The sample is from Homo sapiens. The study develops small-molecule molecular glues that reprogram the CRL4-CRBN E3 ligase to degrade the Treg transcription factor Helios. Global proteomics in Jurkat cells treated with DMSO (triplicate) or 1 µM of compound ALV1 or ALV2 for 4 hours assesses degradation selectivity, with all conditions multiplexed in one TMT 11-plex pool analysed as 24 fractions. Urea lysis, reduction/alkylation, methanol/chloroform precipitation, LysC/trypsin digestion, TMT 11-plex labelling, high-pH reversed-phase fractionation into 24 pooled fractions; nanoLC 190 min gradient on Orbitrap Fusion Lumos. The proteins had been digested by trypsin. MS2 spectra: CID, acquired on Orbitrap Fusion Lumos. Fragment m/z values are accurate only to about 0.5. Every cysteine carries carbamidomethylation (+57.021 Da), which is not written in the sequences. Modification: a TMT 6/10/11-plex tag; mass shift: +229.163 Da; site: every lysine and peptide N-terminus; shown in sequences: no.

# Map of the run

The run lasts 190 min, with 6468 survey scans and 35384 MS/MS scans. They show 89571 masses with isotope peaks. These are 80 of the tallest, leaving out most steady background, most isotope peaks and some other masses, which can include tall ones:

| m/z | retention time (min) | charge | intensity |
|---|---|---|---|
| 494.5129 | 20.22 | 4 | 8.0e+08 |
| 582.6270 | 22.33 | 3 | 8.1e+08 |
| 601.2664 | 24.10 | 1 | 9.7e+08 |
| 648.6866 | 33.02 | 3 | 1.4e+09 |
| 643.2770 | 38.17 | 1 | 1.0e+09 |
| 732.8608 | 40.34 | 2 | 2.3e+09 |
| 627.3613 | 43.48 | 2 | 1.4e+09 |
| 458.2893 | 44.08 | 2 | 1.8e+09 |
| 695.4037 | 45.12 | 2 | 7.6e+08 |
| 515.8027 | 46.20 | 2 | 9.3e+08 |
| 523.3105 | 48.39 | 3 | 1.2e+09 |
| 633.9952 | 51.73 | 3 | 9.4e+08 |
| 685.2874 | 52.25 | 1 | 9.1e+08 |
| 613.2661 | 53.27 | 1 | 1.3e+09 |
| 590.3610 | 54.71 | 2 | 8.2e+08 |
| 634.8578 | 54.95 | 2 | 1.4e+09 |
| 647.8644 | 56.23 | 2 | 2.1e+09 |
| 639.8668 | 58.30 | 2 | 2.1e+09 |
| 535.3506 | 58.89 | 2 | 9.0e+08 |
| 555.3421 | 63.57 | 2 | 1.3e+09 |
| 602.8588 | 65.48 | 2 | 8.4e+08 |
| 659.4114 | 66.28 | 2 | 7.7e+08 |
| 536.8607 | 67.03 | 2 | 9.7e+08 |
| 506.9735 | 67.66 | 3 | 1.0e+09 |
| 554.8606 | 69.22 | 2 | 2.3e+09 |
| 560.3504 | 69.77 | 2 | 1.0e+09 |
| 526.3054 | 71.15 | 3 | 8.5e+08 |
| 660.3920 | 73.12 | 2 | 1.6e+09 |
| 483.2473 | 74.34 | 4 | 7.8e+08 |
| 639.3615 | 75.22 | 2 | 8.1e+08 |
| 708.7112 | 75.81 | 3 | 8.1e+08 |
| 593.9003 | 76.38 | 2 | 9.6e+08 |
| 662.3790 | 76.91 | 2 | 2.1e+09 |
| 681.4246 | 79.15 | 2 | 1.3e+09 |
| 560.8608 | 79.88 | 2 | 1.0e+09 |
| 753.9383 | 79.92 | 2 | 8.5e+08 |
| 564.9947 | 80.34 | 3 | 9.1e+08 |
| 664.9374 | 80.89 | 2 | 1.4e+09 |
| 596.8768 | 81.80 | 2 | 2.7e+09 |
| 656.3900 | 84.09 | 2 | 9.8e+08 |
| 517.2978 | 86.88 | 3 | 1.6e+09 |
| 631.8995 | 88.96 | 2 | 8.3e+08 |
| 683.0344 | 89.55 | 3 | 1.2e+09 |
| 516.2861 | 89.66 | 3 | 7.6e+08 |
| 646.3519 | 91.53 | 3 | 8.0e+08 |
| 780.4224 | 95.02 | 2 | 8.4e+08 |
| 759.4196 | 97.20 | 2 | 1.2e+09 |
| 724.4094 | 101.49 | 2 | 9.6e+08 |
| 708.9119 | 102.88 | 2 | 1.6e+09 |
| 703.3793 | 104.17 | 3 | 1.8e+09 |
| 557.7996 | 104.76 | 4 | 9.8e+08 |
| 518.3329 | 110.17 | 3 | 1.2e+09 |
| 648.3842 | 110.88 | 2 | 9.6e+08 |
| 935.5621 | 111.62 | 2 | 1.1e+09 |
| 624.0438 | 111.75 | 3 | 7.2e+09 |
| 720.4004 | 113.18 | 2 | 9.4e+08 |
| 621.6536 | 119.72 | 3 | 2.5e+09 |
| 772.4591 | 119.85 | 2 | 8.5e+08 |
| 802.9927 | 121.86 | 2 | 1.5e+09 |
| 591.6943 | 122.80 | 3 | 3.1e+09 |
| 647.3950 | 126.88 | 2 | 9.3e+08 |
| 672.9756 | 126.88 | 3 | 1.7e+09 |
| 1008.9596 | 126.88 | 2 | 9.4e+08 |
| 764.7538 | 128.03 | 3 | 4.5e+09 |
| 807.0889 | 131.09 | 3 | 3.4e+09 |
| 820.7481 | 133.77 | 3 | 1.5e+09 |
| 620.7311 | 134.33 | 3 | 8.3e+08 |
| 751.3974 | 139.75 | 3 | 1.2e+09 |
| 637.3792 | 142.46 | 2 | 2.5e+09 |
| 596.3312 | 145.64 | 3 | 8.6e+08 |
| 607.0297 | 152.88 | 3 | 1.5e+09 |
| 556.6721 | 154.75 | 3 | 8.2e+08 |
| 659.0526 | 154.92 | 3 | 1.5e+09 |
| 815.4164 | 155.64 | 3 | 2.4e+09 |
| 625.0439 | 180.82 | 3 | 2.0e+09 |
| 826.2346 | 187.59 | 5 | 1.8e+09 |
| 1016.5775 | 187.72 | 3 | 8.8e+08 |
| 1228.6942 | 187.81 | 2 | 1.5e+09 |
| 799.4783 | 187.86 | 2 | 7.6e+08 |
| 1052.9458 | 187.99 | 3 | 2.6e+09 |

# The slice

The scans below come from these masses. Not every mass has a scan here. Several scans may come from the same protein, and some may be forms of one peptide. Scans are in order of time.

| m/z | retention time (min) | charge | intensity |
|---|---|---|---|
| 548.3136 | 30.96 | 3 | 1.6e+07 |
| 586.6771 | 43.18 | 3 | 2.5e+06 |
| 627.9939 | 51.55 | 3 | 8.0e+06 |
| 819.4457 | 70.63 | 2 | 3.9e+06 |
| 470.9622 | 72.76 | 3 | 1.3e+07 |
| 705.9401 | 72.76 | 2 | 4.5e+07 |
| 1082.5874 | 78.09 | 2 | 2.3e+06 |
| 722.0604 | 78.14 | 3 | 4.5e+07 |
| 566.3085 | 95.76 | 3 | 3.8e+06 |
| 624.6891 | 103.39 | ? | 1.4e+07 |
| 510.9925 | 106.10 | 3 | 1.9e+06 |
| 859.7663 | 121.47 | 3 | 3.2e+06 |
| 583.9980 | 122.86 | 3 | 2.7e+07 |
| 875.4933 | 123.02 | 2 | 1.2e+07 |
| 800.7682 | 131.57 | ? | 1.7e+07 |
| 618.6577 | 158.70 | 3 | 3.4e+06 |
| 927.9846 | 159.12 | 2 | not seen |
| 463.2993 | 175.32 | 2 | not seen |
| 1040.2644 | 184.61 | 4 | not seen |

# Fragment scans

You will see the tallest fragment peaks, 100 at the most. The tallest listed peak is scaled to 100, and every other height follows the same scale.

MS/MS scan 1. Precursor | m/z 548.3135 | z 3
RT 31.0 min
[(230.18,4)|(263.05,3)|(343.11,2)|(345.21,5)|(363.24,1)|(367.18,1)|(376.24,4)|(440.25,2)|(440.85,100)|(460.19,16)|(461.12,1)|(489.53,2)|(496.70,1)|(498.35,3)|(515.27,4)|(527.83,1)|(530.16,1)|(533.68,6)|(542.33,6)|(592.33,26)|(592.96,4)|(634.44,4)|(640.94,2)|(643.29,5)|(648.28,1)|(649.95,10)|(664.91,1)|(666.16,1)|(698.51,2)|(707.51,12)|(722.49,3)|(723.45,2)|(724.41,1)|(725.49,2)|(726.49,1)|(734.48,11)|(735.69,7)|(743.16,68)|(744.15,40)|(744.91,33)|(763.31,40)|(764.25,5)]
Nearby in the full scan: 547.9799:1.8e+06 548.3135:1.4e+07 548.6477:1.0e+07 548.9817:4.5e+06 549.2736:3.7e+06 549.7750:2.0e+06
Peaks accounted for: y1 (376.24) | y3++ (440.85) | y4++ (498.35) | y6++ (592.33) | y7++ (649.95) | b1 (345.21) | b2 (460.19) | b5 (763.31) | b7++ (634.44) | b2 13C (461.12) | b5 13C (764.25)
Best match: DDSTDFKK (99%)
Protein: Protein phosphatase 1 regulatory subunit 12A (PPP1R12A, O14974)

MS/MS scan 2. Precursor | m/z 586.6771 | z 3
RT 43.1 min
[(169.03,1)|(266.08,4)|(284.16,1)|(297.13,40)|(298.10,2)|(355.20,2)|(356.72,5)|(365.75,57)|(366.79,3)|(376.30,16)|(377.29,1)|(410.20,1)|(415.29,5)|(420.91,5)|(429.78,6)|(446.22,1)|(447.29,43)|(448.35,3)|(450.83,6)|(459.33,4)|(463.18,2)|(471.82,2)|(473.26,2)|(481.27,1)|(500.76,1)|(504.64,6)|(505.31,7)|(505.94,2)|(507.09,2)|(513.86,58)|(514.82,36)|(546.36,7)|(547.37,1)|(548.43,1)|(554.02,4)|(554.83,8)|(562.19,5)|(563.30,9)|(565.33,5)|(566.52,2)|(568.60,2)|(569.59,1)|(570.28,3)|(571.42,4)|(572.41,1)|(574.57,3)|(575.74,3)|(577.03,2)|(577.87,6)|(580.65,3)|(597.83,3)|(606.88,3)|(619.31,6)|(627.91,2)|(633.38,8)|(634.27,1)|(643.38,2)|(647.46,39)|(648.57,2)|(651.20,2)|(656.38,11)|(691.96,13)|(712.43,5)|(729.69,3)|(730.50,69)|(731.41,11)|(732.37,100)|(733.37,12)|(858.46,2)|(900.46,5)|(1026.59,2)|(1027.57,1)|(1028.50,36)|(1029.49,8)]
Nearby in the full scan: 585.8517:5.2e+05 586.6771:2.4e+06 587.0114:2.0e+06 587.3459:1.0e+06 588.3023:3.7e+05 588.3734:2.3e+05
Peaks accounted for: y1 (376.30) | y2 (447.29) | y3 (546.36) | y4 (633.38) | y5 (730.50) | y5++ (365.75) | y6 (858.46) | y6++ (429.78) | y8 (1026.59) | y8++ (513.86) | y9++ (570.28) | b4 (619.31) | b5 (732.37) | b6++ (415.29) | b7 (900.46) | b7++ (450.83) | b8 (1028.50) | b9++ (563.30) | b10++ (606.88) | b11++ (656.38) | b12++ (691.96) | b10-H2O++ (597.83) | b11-H2O++ (647.46) | y1 13C (377.29) | y2 13C (448.35) | y3 13C (547.37) | y4 13C (634.27) | y5 13C (731.41) | b5 13C (733.37) | y8 13C (1027.57) | b8 13C (1029.49)
Best match: SSSQIPAQPSVAK (99%)
Protein: Protein PRRC2C (PRRC2C, Q9Y520)

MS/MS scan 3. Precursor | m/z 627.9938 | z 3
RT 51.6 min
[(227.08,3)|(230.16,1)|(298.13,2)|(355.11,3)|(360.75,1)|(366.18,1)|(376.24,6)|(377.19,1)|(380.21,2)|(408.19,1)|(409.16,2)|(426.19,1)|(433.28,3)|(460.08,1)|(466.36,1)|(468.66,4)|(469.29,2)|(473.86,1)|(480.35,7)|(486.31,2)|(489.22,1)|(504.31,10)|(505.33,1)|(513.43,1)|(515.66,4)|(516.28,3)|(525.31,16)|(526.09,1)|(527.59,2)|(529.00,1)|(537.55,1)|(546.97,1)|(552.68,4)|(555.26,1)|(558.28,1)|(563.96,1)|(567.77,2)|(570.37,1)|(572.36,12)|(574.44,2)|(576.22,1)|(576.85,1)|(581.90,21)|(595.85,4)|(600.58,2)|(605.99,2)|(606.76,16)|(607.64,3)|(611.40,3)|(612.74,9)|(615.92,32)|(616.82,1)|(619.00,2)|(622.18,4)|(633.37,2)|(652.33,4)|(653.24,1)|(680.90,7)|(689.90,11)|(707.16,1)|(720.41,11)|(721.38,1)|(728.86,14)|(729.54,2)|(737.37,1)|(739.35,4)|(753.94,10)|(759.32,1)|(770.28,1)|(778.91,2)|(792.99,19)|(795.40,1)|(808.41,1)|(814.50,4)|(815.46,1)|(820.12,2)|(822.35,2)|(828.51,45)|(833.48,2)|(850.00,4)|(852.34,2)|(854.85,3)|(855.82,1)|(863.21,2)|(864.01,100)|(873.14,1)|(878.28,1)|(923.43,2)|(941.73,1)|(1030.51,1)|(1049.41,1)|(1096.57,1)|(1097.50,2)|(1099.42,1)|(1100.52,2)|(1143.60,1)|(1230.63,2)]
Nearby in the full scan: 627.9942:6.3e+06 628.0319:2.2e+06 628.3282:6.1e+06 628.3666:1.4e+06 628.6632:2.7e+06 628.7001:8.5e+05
Peaks accounted for: y2 (227.08) | y6 (652.33) | y7 (739.35) | b6++ (480.35) | b8++ (572.36) | b9 (1230.63) | b9++ (615.92) | b11++ (728.86) | b12++ (792.99) | b13++ (828.51) | b14++ (864.01) | y4-NH3 (409.16) | b9-H2O++ (606.76) | parent-H2O+++ (622.18) | y6 13C (653.24)
Best match: RFPEAEALSPEQAAH (99%)
Protein: DNA excision repair protein ERCC-6-like (ERCC6L, Q2NKX8)

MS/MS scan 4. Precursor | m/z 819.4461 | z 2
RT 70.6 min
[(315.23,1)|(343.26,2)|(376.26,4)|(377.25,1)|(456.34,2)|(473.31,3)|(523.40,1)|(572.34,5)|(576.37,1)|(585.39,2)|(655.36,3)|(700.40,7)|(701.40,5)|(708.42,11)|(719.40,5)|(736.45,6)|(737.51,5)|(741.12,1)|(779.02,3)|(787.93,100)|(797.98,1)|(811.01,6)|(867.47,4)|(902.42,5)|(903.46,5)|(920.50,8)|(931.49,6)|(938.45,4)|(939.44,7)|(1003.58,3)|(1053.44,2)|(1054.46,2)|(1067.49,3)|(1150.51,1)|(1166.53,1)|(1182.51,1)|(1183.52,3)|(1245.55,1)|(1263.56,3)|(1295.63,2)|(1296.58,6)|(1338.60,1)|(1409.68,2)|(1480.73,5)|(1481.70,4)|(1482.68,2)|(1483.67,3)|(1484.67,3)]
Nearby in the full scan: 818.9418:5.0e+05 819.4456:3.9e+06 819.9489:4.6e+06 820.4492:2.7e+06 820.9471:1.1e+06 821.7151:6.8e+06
Peaks accounted for: y1 (376.26) | y3 (576.37) | y4 (736.45) | y6 (938.45) | y9 (1295.63) | b1 (343.26) | b2 (456.34) | b3 (585.39) | b4 (700.40) | b6 (902.42) | y4-NH3 (719.40) | y6-H2O (920.50) | a1 (315.23) | y1 13C (377.25)
Best match: IIEDSDCSIK (99%)
Protein: A-kinase anchor protein 5 (AKAP5, P24588)

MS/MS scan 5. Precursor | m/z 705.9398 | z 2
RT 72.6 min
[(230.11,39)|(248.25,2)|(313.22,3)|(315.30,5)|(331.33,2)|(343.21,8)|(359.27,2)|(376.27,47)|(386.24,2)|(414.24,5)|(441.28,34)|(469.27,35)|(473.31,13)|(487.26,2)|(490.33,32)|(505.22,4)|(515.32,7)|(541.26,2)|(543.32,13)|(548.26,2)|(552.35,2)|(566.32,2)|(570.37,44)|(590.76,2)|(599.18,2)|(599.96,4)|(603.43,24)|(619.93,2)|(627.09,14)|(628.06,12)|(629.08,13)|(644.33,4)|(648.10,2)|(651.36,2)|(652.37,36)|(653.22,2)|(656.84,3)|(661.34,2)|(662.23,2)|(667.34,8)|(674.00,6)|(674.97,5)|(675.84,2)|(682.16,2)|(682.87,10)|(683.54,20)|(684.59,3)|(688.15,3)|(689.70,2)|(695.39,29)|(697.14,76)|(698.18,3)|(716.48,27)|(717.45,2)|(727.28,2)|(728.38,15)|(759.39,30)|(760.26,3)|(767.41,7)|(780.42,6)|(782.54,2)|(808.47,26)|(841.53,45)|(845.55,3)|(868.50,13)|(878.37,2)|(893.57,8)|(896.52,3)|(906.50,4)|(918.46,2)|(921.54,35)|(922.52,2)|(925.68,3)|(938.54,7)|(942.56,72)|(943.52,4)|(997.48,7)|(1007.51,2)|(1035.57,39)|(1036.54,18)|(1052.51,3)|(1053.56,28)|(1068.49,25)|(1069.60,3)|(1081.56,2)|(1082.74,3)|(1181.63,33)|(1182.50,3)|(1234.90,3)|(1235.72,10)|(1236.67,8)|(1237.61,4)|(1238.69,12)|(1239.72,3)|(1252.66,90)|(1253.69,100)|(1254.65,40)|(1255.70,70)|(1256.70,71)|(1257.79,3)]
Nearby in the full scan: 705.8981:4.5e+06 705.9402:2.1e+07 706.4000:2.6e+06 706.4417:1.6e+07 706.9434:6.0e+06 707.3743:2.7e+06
Peaks accounted for: y1 (376.27) | y2 (473.31) | y3 (570.37) | y4 (683.54) | y6 (896.52) | y8 (1082.74) | b3 (515.32) | b5 (728.38) | b6 (841.53) | b7 (938.54) | b8 (1035.57) | y1-NH3 (359.27) | y3-H2O (552.35) | parent-H2O++ (697.14) | y4 13C (684.59) | b8 13C (1036.54)
Best match: VGENVLPPK (99%)
Protein: Protein PRRC2C (PRRC2C, Q9Y520)

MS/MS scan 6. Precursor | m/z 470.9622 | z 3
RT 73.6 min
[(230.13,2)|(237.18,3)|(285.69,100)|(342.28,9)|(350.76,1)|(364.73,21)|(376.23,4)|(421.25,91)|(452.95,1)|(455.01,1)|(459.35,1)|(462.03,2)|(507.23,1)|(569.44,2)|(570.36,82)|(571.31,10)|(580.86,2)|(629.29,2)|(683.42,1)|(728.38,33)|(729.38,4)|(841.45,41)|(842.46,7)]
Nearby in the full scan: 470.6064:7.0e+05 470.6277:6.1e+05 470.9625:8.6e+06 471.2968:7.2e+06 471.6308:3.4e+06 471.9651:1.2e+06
Same neutral mass as scan 5, at another charge. The peaks in common include that scan's b5, b6, y1, y3 and y4.
Peaks accounted for: y1 (376.23) | y2++ (237.18) | y3 (570.36) | y3++ (285.69) | y4 (683.42) | y4++ (342.28) | b4 (629.29) | b5 (728.38) | b5++ (364.73) | b6 (841.45) | b6++ (421.25) | y3 13C (571.31) | b5 13C (729.38) | b6 13C (842.46)
Best match: VGENVLPPK (99%)
Protein: Protein PRRC2C (PRRC2C, Q9Y520)

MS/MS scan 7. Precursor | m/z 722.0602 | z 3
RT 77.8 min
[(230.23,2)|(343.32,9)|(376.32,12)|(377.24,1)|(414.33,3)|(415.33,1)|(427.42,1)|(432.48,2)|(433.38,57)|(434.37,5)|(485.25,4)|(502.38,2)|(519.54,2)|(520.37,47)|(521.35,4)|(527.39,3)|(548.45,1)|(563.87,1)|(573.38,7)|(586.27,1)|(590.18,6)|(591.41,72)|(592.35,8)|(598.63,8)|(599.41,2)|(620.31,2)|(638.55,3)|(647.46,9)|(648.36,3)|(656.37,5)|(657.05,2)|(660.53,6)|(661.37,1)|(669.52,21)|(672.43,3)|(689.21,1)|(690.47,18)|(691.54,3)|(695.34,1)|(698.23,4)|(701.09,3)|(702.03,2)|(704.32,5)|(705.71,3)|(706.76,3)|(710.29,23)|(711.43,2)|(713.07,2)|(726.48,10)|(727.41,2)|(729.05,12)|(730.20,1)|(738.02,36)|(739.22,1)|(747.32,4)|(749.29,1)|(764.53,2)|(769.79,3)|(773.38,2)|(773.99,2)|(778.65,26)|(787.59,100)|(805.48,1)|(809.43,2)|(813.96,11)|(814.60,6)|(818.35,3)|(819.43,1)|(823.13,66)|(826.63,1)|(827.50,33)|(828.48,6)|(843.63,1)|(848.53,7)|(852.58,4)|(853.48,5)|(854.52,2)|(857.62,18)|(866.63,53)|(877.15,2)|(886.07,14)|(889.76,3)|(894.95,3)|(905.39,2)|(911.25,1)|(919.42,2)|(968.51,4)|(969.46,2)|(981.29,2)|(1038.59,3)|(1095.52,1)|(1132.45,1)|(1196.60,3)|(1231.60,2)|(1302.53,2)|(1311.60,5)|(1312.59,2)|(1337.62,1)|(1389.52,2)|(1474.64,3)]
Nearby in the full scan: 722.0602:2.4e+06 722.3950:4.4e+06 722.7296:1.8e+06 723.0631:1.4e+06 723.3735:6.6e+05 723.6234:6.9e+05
Peaks accounted for: y1 (376.32) | y2 (433.38) | y3 (520.37) | y4 (591.41) | y5 (690.47) | y6 (853.48) | y7 (968.51) | y11++ (669.52) | b1 (343.32) | b3 (527.39) | b5 (726.48) | b6 (827.50) | b8 (1038.59) | b10 (1196.60) | b11 (1311.60) | b11++ (656.37) | b12 (1474.64) | b12++ (738.02) | b13++ (787.59) | b14++ (823.13) | b15++ (866.63) | b16++ (894.95) | y3-H2O (502.38) | y4-H2O (573.38) | y5-H2O (672.43) | b6-H2O (809.43) | b11-H2O++ (647.46) | b12-H2O++ (729.05) | b13-H2O++ (778.65) | b14-H2O++ (813.96) | b15-H2O++ (857.62) | b16-H2O++ (886.07) | y1 13C (377.24) | y2 13C (434.37) | y3 13C (521.35) | y4 13C (592.35) | y5 13C (691.54) | b5 13C (727.41) | b6 13C (828.48) | y6 13C (854.52) | y7 13C (969.46) | b11 13C (1312.59)
Best match: LPSAQTPNGTDYVASGK (99%)
Protein: Protein PRRC2C (PRRC2C, Q9Y520)

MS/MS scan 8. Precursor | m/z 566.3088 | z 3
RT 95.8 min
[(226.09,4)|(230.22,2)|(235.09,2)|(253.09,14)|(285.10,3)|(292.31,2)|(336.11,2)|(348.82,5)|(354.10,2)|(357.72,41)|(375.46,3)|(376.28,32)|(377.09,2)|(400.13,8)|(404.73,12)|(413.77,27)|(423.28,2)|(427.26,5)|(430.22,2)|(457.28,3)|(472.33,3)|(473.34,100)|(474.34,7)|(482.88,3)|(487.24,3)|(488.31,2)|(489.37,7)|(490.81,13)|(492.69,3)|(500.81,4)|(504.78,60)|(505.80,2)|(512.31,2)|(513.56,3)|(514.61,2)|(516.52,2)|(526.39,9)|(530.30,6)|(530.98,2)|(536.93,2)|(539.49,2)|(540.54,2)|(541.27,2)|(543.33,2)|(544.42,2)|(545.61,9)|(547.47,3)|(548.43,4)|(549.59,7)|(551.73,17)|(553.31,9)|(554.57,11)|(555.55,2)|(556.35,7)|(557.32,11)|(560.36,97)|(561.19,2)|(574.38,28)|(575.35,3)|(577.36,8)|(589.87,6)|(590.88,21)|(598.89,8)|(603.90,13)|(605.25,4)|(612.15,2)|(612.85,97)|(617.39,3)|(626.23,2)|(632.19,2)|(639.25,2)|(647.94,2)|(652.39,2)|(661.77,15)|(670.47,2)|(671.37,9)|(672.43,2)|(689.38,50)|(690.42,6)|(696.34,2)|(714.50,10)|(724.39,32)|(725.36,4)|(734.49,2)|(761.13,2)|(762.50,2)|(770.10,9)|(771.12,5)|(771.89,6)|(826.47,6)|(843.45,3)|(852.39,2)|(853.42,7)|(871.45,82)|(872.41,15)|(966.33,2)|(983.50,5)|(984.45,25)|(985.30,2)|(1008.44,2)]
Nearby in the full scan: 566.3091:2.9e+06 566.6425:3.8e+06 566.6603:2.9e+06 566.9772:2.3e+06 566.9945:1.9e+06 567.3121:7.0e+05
Peaks accounted for: y1 (376.28) | y2 (473.34) | y3 (574.38) | y4 (689.38) | y5 (826.47) | y5++ (413.77) | y6++ (487.24) | b2 (430.22) | b3 (577.36) | b4 (724.39) | b5 (871.45) | b6++ (504.78) | b8++ (612.85) | y3-H2O (556.35) | y3-NH3 (557.32) | y4-H2O (671.37) | y5-H2O++ (404.73) | b5-H2O (853.42) | b7-H2O++ (553.31) | b8-H2O++ (603.90) | parent-H2O+++ (560.36) | y1 13C (377.09) | y2 13C (474.34) | y3 13C (575.35) | y4 13C (690.42) | b4 13C (725.36) | b5 13C (872.41)
Best match: EAFFFHDTPK (99%)
Protein: Type II inositol 1,4,5-trisphosphate 5-phosphatase (INPP5B, P32019)

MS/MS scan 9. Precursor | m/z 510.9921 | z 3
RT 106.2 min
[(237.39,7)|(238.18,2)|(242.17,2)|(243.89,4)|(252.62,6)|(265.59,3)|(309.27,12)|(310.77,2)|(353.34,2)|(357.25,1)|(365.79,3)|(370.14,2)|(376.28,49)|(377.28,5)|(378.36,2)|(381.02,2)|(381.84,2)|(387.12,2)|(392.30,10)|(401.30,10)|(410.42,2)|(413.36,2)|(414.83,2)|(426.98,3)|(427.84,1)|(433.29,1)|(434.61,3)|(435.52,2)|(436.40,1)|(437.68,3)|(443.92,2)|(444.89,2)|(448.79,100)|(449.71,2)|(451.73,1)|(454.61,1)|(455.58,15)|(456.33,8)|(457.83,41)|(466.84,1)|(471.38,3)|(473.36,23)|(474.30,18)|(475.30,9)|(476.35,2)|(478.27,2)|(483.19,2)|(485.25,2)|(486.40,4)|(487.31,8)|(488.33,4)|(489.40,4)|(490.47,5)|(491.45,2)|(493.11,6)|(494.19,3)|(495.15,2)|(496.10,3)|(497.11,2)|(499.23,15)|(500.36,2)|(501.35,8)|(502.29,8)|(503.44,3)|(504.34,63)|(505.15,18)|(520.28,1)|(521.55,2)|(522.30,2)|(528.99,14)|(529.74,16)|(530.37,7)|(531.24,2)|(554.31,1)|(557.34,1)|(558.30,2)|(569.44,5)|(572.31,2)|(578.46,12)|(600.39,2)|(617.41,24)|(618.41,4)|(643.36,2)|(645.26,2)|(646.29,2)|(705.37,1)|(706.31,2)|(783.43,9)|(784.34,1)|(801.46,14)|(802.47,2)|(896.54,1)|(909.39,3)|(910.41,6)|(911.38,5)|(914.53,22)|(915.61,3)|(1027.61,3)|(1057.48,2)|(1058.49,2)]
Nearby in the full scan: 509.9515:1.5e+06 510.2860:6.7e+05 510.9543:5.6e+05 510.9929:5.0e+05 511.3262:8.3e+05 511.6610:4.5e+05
Peaks accounted for: y1 (376.28) | y2 (504.34) | y2++ (252.62) | y3 (617.41) | y3++ (309.27) | y4++ (365.79) | b4 (643.36) | b6 (801.46) | b6++ (401.30) | b7 (914.53) | b7++ (457.83) | b8 (1027.61) | y2-NH3 (487.31) | y3-NH3 (600.39) | b6-H2O (783.43) | b6-H2O++ (392.30) | b7-H2O++ (448.79) | b9++ or y9-H2O++ (578.46) | y1 13C (377.28) | y2 13C (505.15) | y3 13C (618.41) | b6-H2O 13C (784.34) | b6 13C (802.47) | b7 13C (915.61)
Best match: QLTAGTLLQK (99%)
Protein: E3 SUMO-protein ligase PIAS3 (PIAS3, Q9Y6X2)

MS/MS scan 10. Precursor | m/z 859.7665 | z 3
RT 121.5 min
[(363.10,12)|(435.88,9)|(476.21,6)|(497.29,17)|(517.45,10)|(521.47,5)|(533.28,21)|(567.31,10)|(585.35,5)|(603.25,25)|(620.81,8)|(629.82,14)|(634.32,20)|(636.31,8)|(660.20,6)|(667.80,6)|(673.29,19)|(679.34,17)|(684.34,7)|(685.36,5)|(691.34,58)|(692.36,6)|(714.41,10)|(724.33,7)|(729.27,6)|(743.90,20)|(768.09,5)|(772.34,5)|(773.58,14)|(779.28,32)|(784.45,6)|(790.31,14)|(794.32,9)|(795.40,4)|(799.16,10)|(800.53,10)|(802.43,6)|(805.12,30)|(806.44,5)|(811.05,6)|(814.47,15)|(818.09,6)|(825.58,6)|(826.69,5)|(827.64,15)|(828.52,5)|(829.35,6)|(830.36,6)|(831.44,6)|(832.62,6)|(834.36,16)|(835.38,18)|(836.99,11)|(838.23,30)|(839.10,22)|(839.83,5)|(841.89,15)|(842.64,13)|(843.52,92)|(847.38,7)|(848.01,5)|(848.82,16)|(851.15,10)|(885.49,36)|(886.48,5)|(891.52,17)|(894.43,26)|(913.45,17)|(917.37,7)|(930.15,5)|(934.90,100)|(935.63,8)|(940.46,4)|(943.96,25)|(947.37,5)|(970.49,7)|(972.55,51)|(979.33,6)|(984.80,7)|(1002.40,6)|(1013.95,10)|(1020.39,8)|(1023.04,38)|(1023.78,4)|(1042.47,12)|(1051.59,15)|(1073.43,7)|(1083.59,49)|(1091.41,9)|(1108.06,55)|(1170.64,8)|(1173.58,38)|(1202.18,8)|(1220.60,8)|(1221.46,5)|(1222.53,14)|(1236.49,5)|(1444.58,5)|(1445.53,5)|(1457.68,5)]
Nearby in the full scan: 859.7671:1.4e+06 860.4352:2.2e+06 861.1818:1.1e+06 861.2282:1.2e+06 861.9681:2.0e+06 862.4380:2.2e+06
Peaks accounted for: y3 (363.10) | y4 (476.21) | y5 (533.28) | y6 (634.32) | y7 (691.34) | y8 (790.31) | y9 (891.52) | y10 (1020.39) | y11 (1091.41) | y12 (1220.60) | b7 (1042.47) | b9++ (629.82) | b10++ (679.34) | b11++ (743.90) | b12++ (779.28) | b14++ (894.43) | b15++ (943.96) | b16++ (972.55) | b17++ (1023.04) | b18++ (1051.59) | b19++ (1108.06) | b20++ (1173.58) | b21++ (1202.18) | y7-H2O (673.29) | y8-H2O (772.34) | y10-H2O (1002.40) | b14-H2O++ (885.49) | b15-H2O++ (934.90) | b17-H2O++ (1013.95) | y7 13C (692.36) | y12 13C (1221.46)
Best match: QEHAAYISEVEAETVGTGIMGR (99%)
Protein: Type II inositol 1,4,5-trisphosphate 5-phosphatase (INPP5B, P32019)

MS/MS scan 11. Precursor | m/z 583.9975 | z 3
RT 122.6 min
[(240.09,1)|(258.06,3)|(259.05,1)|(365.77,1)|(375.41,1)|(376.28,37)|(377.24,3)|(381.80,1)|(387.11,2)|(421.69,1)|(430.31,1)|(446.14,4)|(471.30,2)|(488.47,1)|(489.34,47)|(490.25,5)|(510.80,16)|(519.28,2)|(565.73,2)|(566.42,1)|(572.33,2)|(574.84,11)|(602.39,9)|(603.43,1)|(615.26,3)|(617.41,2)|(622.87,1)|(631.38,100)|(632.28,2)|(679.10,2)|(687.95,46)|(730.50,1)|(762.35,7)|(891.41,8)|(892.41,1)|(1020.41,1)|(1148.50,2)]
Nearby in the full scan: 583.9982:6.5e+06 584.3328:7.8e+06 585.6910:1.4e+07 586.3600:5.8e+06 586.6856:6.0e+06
Peaks accounted for: y1 (376.28) | y2 (489.34) | y3 (602.39) | y4 (730.50) | b4 (615.26) | b5 (762.35) | b6 (891.41) | b6++ (446.14) | b7 (1020.41) | b7++ (510.80) | b8 (1148.50) | b8++ (574.84) | b9++ (631.38) | b10++ (687.95) | y2-H2O (471.30) | y1 13C (377.24) | y2 13C (490.25) | y3 13C (603.43) | b6 13C (892.41)
Best match: EANAFEEQLLK (99%)
Protein: Mitotic checkpoint serine/threonine-protein kinase BUB1 (BUB1, O43683)

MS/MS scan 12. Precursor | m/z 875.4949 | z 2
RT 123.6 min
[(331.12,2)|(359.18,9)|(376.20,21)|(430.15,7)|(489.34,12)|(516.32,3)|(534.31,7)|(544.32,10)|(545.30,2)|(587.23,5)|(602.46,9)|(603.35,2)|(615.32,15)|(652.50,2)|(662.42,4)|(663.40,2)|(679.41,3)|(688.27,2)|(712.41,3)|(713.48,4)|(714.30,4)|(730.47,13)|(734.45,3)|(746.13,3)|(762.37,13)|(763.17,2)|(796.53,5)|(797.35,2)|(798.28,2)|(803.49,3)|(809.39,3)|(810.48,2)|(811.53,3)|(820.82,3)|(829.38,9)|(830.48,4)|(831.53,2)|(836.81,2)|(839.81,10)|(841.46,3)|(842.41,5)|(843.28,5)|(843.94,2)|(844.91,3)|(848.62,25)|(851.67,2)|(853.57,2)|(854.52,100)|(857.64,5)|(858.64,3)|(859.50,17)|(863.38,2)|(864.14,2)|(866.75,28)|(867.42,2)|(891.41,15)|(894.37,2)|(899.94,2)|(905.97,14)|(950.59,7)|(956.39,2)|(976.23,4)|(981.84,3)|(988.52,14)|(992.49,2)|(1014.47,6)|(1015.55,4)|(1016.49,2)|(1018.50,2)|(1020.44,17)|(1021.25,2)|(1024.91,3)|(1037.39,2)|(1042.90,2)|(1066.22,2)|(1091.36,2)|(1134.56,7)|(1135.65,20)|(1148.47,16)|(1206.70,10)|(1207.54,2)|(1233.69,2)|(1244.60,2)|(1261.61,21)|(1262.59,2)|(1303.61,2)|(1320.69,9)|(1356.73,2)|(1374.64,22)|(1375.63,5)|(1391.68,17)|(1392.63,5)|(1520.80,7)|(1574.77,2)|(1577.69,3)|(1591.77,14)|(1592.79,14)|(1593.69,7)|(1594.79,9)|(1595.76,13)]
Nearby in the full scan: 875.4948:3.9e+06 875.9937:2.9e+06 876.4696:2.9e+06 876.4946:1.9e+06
Same neutral mass as scan 11, in a different charge state. Shared peaks include scan 11's b5, b6, b7, b8, y1, y2, y3 and y4.
Peaks accounted for: y1 (376.20) | y2 (489.34) | y3 (602.46) | y4 (730.47) | y5 (859.50) | y6 (988.52) | y7 (1135.65) | y8 (1206.70) | y9 (1320.69) | y10 (1391.68) | b1 (359.18) | b3 (544.32) | b4 (615.32) | b5 (762.37) | b6 (891.41) | b7 (1020.44) | b8 (1148.47) | b9 (1261.61) | b10 (1374.64) | y4-H2O (712.41) | y4-NH3 (713.48) | y5-H2O (841.46) | y5-NH3 (842.41) | y9-NH3 (1303.61) | b9-NH3 (1244.60) | a1 (331.12) | a3 (516.32) | a4 (587.23) | a6 (863.38) | a7 (992.49) | parent-H2O++ (866.75) | b3 13C (545.30) | y3 13C (603.35) | b7 13C (1021.25) | y8 13C (1207.54) | b9 13C (1262.59) | b10 13C (1375.63) | y10 13C (1392.63)
Best match: EANAFEEQLLK (99%)
Protein: Mitotic checkpoint serine/threonine-protein kinase BUB1 (BUB1, O43683)

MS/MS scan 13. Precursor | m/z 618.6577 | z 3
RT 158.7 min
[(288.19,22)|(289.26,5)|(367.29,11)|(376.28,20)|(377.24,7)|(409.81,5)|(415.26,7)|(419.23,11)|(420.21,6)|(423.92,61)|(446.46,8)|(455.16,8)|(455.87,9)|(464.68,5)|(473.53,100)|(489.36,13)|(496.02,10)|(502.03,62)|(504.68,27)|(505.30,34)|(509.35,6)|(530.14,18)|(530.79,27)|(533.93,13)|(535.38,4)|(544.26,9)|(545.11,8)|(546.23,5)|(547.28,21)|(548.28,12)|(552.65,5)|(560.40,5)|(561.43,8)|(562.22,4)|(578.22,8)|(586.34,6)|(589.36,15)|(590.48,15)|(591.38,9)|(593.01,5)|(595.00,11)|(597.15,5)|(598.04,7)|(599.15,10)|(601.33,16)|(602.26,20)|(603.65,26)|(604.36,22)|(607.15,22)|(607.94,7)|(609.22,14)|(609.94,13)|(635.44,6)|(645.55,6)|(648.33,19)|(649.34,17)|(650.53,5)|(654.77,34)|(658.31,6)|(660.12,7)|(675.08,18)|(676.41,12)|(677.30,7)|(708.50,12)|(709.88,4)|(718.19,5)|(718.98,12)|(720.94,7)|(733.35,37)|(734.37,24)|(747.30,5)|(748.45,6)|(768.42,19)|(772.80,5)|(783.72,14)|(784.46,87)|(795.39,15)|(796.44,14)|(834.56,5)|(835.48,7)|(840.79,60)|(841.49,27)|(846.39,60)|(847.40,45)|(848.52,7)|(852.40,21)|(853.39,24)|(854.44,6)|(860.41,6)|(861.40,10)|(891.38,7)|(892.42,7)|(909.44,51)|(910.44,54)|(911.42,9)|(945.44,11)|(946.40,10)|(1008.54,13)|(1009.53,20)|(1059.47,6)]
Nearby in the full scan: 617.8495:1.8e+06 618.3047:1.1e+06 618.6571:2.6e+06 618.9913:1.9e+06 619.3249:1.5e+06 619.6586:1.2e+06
Peaks accounted for: y2 (288.19) | y3 (419.23) | y4 (547.28) | y5 (648.33) | y6 (795.39) | y7 (852.40) | y8 (909.44) | y8++ (455.16) | y9 (1008.54) | y9++ (504.68) | y10++ (561.43) | b4 (676.41) | b5 (733.35) | b6 (846.39) | b6++ (423.92) | b7 (945.44) | b7++ (473.53) | b8++ (502.03) | b9 (1059.47) | b11++ (654.77) | b14++ (840.79) | y8-NH3 (892.42) | b4-H2O (658.31)
Best match: SNNMGIVGGFTQMIR (99%)
Protein: Mitochondrial adenyl nucleotide antiporter SLC25A25 (SLC25A25, Q6KCM7)

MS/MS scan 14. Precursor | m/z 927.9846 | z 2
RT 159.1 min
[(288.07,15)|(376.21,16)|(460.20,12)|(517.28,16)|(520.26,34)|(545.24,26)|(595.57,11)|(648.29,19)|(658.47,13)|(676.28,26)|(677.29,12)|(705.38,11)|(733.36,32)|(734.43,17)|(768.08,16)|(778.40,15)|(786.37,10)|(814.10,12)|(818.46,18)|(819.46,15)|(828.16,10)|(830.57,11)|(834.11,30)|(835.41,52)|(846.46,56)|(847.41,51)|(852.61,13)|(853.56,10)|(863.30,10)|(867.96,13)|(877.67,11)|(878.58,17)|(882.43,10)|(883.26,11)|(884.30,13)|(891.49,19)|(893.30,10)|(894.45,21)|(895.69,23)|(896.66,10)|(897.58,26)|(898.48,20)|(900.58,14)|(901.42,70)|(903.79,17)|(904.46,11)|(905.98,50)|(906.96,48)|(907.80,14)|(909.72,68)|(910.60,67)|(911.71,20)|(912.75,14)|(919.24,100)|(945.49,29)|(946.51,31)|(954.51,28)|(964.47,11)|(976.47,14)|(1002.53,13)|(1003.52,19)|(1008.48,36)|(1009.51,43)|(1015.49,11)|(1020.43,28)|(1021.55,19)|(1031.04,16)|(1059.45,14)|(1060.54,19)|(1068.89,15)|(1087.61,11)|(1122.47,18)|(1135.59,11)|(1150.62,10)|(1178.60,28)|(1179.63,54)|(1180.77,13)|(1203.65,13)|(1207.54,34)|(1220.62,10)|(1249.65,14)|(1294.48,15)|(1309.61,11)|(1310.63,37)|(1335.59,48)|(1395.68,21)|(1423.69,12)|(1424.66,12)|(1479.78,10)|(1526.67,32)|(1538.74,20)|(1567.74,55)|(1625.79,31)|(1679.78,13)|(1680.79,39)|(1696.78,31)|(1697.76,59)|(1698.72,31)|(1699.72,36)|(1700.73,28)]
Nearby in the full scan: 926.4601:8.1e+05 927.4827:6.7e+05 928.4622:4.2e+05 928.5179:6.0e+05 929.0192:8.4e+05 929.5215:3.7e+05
Peaks accounted for: y2 (288.07) | y5 (648.29) | y7 (852.61) | y8 (909.72) | y9 (1008.48) | y11 (1178.60) | y12 (1309.61) | y13 (1423.69) | b3 (545.24) | b4 (676.28) | b5 (733.36) | b6 (846.46) | b7 (945.49) | b8 (1002.53) | b9 (1059.45) | b14 (1679.78) | y6-NH3 (778.40) | y8-H2O (891.49) | b4-H2O (658.47) | a3 (517.28) | a5 (705.38) | a6 (818.46) | b4 13C (677.29) | b5 13C (734.43) | y13 13C (1424.66)
Best match: SNNMGIVGGFTQMIR with an M+1 precursor (95%)
Protein: Mitochondrial adenyl nucleotide antiporter SLC25A25 (SLC25A25, Q6KCM7)

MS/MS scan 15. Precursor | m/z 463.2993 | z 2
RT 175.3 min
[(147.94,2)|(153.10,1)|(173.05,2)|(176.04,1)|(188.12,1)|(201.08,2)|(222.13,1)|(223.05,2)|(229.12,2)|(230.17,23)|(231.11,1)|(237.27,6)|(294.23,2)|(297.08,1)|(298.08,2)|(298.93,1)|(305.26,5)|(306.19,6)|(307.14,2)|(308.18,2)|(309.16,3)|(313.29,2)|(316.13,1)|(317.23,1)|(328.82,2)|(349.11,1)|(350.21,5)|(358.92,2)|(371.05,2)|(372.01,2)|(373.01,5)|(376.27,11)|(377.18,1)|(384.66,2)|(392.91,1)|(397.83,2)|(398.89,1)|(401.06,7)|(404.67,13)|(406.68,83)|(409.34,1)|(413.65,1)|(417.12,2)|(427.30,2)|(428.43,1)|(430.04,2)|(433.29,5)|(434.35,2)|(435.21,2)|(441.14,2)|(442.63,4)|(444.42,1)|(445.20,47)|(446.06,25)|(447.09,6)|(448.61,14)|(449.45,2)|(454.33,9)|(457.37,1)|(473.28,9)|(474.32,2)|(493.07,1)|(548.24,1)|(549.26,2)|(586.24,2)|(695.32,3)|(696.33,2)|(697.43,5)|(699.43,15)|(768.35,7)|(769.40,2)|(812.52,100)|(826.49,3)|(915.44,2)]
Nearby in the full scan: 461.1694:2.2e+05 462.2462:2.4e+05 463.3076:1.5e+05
Peaks accounted for: no assignments
Best match: not identified

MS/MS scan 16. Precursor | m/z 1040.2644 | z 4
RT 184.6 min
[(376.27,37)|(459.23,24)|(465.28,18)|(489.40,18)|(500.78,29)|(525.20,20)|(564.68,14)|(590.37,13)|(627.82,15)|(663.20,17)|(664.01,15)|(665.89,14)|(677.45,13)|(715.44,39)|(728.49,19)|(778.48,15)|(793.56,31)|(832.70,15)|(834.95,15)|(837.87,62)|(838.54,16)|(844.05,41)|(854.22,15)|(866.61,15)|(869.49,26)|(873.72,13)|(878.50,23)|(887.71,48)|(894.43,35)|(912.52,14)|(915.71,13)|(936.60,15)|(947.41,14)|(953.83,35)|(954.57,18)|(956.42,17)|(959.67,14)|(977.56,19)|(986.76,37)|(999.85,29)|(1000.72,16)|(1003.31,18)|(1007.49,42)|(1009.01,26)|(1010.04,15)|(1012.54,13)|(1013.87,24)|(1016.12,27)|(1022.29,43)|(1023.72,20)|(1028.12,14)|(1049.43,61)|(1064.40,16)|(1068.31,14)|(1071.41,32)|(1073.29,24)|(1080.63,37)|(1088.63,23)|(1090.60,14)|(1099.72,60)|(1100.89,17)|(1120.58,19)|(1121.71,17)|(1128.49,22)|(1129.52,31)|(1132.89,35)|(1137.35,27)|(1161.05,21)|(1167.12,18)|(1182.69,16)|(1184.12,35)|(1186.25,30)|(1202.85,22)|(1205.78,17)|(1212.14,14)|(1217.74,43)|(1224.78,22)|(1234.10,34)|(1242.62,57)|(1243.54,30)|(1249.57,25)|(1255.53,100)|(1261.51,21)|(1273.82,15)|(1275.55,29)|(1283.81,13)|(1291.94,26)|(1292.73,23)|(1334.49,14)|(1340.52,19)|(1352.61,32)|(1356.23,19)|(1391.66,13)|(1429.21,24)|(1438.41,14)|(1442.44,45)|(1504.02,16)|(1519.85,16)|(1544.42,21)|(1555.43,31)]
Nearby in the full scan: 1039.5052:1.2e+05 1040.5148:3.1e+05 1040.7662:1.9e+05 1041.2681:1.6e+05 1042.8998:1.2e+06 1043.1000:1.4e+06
Peaks accounted for: y1 (376.27) | y2 (489.40) | y3 (590.37) | y4 (677.45) | y5 (778.48) | y7 (936.60) | y30+++ (1167.12) | b6 (1012.54) | b8++ (627.82) | b11++ (793.56) | b12++ (844.05) | b13++ (887.71) | b15++ (986.76) | b17++ (1099.72) | b21++ (1352.61) | b24++ (1504.02)
Best match: QDWSEHEIAMETSPTIIYQDVSSESQSATSTIK with an M+1 precursor (98%)
Protein: BRCA2-interacting transcriptional repressor EMSY (EMSY, Q7Z589)

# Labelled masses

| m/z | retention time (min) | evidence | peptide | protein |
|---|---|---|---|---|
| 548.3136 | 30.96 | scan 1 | DDSTDFKK | PPP1R12A |
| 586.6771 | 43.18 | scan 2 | SSSQIPAQPSVAK | PRRC2C |
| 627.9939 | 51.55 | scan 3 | RFPEAEALSPEQAAH | ERCC6L |
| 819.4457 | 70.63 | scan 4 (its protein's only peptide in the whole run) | IIEDSDCSIK | AKAP5 (rests on one peptide) |
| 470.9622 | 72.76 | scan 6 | VGENVLPPK | PRRC2C |
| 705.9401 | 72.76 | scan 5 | VGENVLPPK | PRRC2C |
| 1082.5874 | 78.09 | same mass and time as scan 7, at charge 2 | LPSAQTPNGTDYVASGK | PRRC2C |
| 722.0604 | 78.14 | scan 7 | LPSAQTPNGTDYVASGK | PRRC2C |
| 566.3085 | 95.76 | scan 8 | EAFFFHDTPK | INPP5B |
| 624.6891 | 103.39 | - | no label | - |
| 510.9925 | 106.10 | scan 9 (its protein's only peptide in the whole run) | QLTAGTLLQK | PIAS3 (rests on one peptide) |
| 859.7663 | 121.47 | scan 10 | QEHAAYISEVEAETVGTGIMGR | INPP5B |
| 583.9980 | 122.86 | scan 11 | EANAFEEQLLK | BUB1 |
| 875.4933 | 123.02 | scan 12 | EANAFEEQLLK | BUB1 |
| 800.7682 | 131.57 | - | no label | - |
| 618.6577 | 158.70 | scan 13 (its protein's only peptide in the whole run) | SNNMGIVGGFTQMIR | SLC25A25 (rests on one peptide) |
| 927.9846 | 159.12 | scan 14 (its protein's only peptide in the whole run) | SNNMGIVGGFTQMIR with an M+1 precursor | SLC25A25 (rests on one peptide) |
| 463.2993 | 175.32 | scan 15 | no label | - |
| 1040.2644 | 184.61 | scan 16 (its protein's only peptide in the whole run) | QDWSEHEIAMETSPTIIYQDVSSESQSATSTIK with an M+1 precursor | EMSY (rests on one peptide) |

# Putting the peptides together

- Scans 2, 5, 6 and 7: 3 peptides of Protein PRRC2C (PRRC2C, Q9Y520). These scans cover residues 375-387, 1527-1535 and 1960-1976 of its 2896 residues.
- Scans 8 and 10: 2 peptides of Type II inositol 1,4,5-trisphosphate 5-phosphatase (INPP5B, P32019). These scans cover residues 389-398 and 435-456 of its 993 residues.